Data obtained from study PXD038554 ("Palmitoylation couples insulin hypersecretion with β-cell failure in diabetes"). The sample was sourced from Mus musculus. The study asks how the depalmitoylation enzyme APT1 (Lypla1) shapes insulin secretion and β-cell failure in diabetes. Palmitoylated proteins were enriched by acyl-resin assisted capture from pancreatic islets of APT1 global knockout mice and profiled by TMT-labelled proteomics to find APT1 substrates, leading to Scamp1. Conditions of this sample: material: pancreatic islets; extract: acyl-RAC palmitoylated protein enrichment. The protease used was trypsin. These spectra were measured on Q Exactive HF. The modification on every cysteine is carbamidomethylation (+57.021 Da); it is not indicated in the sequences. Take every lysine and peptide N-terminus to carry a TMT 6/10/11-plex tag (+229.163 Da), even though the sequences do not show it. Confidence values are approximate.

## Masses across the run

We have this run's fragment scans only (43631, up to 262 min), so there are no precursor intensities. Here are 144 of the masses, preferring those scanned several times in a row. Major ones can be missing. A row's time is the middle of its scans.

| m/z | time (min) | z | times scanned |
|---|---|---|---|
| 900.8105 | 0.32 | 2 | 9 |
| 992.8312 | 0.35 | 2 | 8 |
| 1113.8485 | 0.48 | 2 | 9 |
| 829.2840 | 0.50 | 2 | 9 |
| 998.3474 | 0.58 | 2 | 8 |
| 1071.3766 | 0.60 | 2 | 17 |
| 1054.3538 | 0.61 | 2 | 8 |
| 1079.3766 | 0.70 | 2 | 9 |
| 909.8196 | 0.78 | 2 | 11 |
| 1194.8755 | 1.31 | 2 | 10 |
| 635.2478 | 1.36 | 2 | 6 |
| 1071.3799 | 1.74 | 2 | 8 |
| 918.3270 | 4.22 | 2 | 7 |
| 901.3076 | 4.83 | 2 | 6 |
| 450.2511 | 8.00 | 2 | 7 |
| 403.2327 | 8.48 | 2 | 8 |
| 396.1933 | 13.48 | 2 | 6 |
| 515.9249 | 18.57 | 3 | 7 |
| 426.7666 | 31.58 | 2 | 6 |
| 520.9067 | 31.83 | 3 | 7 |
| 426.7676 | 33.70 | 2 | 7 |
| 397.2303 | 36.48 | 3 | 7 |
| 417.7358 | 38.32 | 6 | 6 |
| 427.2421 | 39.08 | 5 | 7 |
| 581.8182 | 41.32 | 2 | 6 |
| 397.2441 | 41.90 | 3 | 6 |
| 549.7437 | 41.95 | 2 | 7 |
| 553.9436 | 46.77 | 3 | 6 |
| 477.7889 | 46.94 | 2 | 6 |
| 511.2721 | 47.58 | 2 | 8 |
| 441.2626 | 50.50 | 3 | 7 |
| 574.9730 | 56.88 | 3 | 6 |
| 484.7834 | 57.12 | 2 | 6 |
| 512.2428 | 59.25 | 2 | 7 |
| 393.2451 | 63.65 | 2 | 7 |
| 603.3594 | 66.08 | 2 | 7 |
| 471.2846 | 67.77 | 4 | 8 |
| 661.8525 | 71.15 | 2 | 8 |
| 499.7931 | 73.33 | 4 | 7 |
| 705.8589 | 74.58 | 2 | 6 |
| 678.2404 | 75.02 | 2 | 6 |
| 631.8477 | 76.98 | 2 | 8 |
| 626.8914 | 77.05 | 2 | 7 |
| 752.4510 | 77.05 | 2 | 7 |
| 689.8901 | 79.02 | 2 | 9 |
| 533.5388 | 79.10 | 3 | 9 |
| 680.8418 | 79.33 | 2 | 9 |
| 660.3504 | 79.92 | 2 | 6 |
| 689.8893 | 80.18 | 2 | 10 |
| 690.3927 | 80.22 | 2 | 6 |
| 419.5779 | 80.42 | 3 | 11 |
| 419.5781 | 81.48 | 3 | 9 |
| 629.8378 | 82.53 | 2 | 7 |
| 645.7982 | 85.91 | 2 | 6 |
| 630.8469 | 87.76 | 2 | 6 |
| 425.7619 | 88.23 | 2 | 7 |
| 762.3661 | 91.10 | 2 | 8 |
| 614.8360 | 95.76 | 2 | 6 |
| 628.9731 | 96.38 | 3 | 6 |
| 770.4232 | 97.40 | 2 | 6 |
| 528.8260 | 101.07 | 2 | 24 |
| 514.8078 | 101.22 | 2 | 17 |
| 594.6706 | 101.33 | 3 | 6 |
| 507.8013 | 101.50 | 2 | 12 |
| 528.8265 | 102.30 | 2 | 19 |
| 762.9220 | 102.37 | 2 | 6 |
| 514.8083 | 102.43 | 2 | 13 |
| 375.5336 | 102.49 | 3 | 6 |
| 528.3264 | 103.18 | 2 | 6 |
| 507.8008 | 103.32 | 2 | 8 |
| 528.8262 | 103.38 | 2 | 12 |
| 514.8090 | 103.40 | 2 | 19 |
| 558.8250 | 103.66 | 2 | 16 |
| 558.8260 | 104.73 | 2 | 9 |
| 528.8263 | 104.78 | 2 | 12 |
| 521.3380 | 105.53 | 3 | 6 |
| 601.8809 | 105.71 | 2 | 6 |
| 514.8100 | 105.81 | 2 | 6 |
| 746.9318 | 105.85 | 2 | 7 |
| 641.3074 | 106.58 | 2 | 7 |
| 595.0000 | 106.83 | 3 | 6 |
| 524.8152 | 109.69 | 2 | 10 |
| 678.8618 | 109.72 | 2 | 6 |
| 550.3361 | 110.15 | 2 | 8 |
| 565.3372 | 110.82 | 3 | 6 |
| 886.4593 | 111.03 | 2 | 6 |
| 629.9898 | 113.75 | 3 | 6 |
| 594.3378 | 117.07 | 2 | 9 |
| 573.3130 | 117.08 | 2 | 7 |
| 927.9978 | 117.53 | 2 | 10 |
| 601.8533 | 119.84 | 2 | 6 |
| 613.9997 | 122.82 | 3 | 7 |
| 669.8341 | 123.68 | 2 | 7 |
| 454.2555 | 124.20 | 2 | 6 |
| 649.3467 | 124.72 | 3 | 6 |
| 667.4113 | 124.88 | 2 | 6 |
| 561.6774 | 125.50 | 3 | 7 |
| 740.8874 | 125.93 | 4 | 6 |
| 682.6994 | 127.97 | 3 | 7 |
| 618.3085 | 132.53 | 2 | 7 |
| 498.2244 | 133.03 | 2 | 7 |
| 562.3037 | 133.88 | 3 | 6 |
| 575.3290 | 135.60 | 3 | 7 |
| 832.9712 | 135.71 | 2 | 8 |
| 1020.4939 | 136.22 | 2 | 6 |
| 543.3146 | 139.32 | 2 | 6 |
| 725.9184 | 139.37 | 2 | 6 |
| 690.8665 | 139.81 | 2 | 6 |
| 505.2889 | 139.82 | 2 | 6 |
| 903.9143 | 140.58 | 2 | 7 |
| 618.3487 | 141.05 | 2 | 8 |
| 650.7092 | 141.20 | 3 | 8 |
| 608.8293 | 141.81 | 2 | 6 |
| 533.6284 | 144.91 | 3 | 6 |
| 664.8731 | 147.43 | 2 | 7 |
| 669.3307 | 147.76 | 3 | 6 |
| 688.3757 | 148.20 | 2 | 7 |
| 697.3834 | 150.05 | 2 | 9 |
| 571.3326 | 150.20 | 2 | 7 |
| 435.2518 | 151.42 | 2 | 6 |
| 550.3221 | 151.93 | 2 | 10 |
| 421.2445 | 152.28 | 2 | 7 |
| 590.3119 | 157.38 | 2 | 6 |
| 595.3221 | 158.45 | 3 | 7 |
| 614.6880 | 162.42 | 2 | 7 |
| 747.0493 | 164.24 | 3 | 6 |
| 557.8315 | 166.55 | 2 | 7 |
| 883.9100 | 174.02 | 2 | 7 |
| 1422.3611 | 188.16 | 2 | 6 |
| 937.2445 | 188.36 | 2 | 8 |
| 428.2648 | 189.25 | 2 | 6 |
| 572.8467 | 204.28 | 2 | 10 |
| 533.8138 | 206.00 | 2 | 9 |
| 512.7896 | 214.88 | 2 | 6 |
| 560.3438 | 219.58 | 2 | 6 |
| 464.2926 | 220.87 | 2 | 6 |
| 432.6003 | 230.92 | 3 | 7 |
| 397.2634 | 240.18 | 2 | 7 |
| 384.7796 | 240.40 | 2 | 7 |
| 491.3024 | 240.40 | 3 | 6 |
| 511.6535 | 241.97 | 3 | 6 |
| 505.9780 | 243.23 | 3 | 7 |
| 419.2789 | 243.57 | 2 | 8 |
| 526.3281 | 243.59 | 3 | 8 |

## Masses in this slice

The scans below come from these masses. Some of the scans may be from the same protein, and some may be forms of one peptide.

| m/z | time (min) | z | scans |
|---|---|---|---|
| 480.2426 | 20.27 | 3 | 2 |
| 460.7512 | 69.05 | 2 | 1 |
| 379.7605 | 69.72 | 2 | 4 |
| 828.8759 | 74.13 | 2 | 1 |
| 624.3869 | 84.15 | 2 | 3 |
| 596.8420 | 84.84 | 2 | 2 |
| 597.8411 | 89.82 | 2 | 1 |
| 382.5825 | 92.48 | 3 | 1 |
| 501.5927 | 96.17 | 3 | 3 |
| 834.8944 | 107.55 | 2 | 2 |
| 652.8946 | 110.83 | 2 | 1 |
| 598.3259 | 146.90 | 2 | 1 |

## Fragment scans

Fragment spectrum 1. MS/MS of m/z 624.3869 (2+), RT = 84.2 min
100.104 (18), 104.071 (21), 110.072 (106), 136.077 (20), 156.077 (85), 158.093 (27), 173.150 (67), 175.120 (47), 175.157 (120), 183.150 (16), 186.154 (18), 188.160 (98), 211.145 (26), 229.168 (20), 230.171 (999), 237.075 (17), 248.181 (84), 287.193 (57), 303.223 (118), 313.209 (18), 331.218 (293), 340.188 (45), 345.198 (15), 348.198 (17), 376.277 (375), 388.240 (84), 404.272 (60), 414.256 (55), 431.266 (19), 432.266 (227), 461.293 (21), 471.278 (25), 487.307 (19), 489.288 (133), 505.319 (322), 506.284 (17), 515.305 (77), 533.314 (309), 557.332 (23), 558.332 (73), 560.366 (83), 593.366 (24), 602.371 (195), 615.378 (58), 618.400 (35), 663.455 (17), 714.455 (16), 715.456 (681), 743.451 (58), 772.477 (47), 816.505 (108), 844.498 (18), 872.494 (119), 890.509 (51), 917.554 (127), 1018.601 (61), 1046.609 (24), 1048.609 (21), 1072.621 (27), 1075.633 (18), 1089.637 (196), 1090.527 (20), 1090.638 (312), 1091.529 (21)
Match: TTTPLEK - 99%
Annotated peaks:
  376.277 y1
  505.319 y2
  618.400 y3
  715.456 y4
  816.505 y5
  917.554 y6
  331.218 b1
  432.266 b2
  533.314 b3
  743.451 b5
  872.494 b6
  487.307 y2-H2O
  414.256 b2-H2O
  515.305 b3-H2O
  303.223 a1
  404.272 a2
  844.498 a6
  615.378 precursor-H2O++
  183.150 PL-CO internal
  211.145 PL internal
  340.188 PLE internal
  230.171 whole tag

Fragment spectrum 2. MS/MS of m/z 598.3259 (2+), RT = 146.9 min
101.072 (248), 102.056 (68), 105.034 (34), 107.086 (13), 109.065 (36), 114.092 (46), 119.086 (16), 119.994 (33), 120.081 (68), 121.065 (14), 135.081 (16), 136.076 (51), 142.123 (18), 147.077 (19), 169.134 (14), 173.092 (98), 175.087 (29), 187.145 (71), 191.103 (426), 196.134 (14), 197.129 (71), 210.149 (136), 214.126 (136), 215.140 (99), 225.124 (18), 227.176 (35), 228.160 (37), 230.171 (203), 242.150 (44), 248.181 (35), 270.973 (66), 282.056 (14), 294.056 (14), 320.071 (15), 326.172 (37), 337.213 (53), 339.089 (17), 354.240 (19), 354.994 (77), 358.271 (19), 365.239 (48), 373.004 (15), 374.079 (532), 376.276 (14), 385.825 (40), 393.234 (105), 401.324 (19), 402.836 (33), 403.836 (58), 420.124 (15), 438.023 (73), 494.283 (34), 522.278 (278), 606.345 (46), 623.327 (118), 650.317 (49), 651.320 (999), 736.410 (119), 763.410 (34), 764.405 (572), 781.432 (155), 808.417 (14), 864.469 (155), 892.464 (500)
Match: YEELQITA - 95%
Annotated peaks:
  191.103 y2
  393.234 b1
  522.278 b2
  651.320 b3
  764.405 b4
  892.464 b5
  173.092 y2-H2O
  365.239 a1
  494.283 a2
  623.327 a3
  736.410 a4
  864.469 a5
  187.145 IT-CO internal
  197.129 IT-H2O internal
  215.140 IT internal
  242.150 LQ internal
  101.072 immonium Q
  102.056 immonium E
  136.076 immonium Y
  230.171 whole tag

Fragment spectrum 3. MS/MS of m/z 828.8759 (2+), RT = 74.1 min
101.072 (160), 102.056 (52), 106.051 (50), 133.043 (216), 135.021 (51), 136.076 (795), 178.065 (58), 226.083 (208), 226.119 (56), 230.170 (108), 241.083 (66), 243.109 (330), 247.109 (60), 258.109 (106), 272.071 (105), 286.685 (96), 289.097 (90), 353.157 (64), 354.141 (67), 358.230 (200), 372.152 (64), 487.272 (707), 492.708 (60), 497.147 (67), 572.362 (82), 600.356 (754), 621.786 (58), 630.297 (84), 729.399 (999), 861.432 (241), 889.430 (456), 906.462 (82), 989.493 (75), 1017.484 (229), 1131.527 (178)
Match: QEIECQNQEYS - 99%
Annotated peaks:
  106.051 y1
  358.230 b1
  487.272 b2
  600.356 b3
  729.399 b4
  889.430 b5
  1017.484 b6
  1131.527 b7
  572.362 a3
  861.432 a5
  989.493 a6
  243.109 QN internal
  258.109 QE internal
  289.097 CQ internal
  354.141 NQE-H2O internal
  372.152 NQE internal
  101.072 immonium Q
  102.056 immonium E
  133.043 immonium C(cam)
  136.076 immonium Y
  230.170 whole tag

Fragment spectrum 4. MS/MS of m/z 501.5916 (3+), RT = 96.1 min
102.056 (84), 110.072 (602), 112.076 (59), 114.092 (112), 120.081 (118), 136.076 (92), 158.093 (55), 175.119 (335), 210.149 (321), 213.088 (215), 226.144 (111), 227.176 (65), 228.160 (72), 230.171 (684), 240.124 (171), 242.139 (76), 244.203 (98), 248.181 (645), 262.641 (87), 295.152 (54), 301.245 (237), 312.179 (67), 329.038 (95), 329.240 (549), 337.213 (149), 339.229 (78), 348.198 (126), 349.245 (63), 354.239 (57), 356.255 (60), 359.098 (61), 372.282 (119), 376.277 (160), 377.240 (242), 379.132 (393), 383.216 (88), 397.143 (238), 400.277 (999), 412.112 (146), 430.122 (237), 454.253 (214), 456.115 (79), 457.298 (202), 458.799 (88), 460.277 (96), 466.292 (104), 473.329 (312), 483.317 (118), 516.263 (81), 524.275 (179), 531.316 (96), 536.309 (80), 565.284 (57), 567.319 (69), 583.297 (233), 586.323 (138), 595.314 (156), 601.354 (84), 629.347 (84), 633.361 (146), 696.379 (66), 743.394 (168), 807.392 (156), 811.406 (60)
Match: FM(ox)APDIEAAHR - 99%
Annotated peaks:
  175.119 y1
  312.179 y2
  383.216 y3
  454.253 y4
  583.297 y5
  696.379 y6
  811.406 y7
  377.240 b1
  524.275 b2
  595.314 b3
  807.392 b5
  158.093 y1-NH3
  295.152 y2-NH3
  565.284 y5-H2O
  460.277 b2-CH4SO
  531.316 b3-CH4SO
  743.394 b5-CH4SO
  349.245 a1
  567.319 a3
  102.056 immonium E
  110.072 immonium H
  120.081 immonium F
  230.171 whole tag

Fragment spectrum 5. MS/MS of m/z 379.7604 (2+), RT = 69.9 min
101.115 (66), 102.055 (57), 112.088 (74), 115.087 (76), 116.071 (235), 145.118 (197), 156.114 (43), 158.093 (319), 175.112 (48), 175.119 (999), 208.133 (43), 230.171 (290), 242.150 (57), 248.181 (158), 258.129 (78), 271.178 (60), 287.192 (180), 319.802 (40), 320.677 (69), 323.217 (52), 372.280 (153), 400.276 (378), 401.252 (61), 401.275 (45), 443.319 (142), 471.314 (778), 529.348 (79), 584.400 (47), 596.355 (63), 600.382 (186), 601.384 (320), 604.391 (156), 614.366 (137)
Match: unassigned

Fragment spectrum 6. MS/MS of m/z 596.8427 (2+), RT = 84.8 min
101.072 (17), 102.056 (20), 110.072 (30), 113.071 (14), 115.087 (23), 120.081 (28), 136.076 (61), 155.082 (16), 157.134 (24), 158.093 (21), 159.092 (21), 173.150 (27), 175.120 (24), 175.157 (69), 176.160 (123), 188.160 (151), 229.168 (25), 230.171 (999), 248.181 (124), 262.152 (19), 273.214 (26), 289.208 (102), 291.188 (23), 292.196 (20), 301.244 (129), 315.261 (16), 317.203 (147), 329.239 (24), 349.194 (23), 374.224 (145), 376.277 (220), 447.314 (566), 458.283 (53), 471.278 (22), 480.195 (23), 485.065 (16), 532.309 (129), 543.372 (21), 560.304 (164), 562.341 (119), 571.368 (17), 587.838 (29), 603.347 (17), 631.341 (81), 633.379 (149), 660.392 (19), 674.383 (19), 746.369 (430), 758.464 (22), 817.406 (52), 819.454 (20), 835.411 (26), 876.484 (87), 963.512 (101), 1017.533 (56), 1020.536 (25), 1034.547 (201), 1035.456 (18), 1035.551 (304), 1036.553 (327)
Match: SGWADAK - 99%
Annotated peaks:
  376.277 y1
  447.314 y2
  562.341 y3
  633.379 y4
  819.454 y5
  876.484 y6
  317.203 b1
  374.224 b2
  560.304 b3
  631.341 b4
  746.369 b5
  817.406 b6
  289.208 a1
  532.309 a3
  603.347 a4
  587.838 precursor-H2O++
  159.092 immonium W
  230.171 whole tag

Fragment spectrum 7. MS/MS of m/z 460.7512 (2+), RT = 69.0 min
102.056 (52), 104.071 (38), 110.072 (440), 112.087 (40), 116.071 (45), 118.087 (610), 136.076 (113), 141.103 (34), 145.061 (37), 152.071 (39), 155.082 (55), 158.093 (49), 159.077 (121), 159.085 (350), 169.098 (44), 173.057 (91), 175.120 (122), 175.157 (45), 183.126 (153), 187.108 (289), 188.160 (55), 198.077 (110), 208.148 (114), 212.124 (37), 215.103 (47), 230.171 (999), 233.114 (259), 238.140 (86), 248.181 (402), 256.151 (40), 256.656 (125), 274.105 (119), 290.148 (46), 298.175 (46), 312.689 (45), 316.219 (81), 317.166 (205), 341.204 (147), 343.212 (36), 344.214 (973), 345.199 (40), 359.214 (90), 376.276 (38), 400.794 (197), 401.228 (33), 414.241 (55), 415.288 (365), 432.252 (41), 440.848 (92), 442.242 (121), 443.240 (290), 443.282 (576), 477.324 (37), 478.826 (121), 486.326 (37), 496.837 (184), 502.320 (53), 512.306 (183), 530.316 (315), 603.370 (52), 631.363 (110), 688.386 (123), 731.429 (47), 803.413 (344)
Match: NVSTGDV - 98%
Annotated peaks:
  118.087 y1
  233.114 y2
  344.214 b1
  443.282 b2
  530.316 b3
  631.363 b4
  688.386 b5
  803.413 b6
  215.103 y2-H2O
  512.306 b3-H2O
  316.219 a1
  415.288 a2
  502.320 a3
  603.370 a4
  274.105 TGD internal
  230.171 whole tag

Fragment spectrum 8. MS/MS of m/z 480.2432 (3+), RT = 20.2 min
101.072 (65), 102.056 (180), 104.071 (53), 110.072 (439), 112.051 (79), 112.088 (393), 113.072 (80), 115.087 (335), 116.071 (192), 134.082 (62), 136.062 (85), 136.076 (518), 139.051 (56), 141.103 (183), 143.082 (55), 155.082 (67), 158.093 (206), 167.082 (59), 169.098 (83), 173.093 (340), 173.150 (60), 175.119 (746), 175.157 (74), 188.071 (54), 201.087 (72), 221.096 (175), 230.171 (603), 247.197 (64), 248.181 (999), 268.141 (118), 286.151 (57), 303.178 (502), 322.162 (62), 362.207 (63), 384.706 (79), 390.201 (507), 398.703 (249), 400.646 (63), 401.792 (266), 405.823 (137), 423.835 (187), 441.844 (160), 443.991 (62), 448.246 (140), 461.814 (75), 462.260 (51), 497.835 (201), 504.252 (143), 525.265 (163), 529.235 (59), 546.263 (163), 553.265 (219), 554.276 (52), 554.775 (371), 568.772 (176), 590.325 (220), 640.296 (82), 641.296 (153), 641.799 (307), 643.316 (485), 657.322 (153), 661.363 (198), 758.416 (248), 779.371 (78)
Match: CYSRPNEQR - 99%
Annotated peaks:
  175.119 y1
  303.178 y2
  546.263 y4
  643.316 y5
  322.162 y5++
  525.265 y8++
  390.201 b1
  553.265 b2
  640.296 b3
  398.703 b4++
  504.252 b6++
  568.772 b7++
  158.093 y1-NH3
  286.151 y2-NH3
  529.235 y4-NH3
  779.371 b4-NH3
  362.207 a1
  101.072 immonium Q
  102.056 immonium E
  112.088 immonium R-NH3
  136.076 immonium Y
  230.171 whole tag

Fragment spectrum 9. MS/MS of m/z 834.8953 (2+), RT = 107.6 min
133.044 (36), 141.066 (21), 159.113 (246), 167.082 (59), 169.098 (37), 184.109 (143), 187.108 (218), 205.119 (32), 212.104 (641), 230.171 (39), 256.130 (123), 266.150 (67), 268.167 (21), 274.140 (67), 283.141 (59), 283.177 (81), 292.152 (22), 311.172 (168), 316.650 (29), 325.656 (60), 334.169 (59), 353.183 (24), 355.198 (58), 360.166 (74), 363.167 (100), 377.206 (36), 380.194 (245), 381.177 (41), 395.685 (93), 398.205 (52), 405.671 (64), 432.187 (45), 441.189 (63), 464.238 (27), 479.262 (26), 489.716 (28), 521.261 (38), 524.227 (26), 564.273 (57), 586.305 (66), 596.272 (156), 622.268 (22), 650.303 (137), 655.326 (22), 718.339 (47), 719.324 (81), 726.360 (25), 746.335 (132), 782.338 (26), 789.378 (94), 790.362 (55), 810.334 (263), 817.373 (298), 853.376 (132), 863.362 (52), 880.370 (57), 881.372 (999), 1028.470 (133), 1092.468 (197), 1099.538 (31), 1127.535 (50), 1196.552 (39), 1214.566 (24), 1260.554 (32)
Match: M(ox)SGECAPNVSVSVS - 99%
Annotated peaks:
  205.119 y2
  292.152 y3
  377.206 b1
  464.238 b2
  521.261 b3
  650.303 b4
  810.334 b5
  881.372 b6
  1092.468 b8
  187.108 y2-H2O
  274.140 y3-H2O
  586.305 b4-CH4SO
  746.335 b5-CH4SO
  817.373 b6-CH4SO
  863.362 b6-H2O
  1028.470 b8-CH4SO
  1127.535 b9-CH4SO
  1214.566 b10-CH4SO
  1260.554 b10-H2O
  782.338 a5
  853.376 a6
  283.141 APN internal
  311.172 PNV internal
  398.205 PNVS internal
  133.044 immonium C(cam)
  230.171 whole tag

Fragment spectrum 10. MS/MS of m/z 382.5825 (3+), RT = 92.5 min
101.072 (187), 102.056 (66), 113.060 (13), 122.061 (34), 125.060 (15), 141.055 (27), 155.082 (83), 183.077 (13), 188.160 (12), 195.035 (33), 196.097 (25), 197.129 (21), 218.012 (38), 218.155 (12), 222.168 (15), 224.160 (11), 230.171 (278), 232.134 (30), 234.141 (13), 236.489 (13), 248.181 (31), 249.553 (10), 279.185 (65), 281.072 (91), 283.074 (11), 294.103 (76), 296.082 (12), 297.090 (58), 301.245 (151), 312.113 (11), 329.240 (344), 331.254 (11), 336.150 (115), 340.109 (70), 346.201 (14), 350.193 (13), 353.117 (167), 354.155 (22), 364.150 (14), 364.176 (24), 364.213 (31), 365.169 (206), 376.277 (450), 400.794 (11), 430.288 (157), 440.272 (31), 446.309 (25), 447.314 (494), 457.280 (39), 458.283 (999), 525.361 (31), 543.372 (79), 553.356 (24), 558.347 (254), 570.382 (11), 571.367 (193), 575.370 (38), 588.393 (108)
Match: VELAGAK - 85%
Annotated peaks:
  376.277 y1
  447.314 y2
  224.160 y2++
  575.370 y4
  329.240 b1
  458.283 b2
  571.367 b3
  558.347 y4-NH3
  440.272 b2-H2O
  553.356 b3-H2O
  301.245 a1
  430.288 a2
  543.372 a3
  102.056 immonium E
  230.171 whole tag

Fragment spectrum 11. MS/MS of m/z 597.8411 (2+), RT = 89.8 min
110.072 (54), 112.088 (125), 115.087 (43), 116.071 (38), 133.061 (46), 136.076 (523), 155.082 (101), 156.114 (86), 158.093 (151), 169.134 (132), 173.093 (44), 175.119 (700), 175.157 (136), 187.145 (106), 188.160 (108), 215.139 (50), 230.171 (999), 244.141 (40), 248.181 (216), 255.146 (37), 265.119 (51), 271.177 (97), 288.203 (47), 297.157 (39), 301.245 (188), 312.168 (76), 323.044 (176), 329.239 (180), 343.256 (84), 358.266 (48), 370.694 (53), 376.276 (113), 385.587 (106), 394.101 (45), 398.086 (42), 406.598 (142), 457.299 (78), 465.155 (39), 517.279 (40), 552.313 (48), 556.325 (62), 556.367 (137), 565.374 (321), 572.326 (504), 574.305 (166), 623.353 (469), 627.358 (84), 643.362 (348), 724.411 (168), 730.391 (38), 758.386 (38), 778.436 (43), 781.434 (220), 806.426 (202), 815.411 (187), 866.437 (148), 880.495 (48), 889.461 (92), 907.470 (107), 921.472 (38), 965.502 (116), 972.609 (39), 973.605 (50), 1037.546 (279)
Match: VQDAYTLR - 99%
Annotated peaks:
  175.119 y1
  288.203 y2
  552.313 y4
  623.353 y5
  866.437 y7
  329.239 b1
  457.299 b2
  572.326 b3
  643.362 b4
  806.426 b5
  907.470 b6
  158.093 y1-NH3
  271.177 y2-NH3
  889.461 b6-H2O
  301.245 a1
  778.436 a5
  187.145 TL-CO internal
  215.139 TL internal
  265.119 YT internal
  112.088 immonium R-NH3
  136.076 immonium Y
  230.171 whole tag

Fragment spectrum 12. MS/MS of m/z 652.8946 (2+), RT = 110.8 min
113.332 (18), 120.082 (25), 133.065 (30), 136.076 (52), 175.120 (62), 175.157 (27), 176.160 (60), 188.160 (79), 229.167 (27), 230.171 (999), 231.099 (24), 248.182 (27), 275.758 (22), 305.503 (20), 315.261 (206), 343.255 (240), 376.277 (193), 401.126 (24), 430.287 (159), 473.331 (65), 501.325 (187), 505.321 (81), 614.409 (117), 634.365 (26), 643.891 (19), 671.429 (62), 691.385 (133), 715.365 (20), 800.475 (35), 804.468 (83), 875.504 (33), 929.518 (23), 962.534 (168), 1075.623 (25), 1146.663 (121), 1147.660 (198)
Match: ISALGEEK - 99%
Annotated peaks:
  376.277 y1
  505.321 y2
  634.365 y3
  691.385 y4
  804.468 y5
  875.504 y6
  962.534 y7
  343.255 b1
  430.287 b2
  501.325 b3
  614.409 b4
  671.429 b5
  800.475 b6
  929.518 b7
  315.261 a1
  473.331 a3
  643.891 precursor-H2O++
  230.171 whole tag

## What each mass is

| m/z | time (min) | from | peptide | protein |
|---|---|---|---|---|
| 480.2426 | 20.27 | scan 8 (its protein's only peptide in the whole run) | CYSRPNEQR | Tmem184b (rests on one peptide) |
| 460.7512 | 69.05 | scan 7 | NVSTGDV | - |
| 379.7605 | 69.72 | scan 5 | unknown | - |
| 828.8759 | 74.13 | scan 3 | QEIECQNQEYS | - |
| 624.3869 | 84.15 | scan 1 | TTTPLEK | Hal |
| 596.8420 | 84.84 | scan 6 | SGWADAK | Hal |
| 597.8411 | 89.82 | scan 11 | VQDAYTLR | Hal |
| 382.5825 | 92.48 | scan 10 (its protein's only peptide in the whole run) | VELAGAK | Septin9 (rests on one peptide) |
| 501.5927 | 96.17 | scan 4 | FM(ox)APDIEAAHR | Hal |
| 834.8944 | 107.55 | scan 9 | M(ox)SGECAPNVSVSVS | - |
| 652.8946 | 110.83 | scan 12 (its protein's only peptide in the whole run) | ISALGEEK | Tgm5 (rests on one peptide) |
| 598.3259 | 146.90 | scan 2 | YEELQITA | - |

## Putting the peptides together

- Scans 1, 4, 6 and 11: 4 peptides of Histidine ammonia-lyase (Hal, P35492). These scans cover residues 278-284, 391-398, 572-578 and 595-605 of its 657 residues.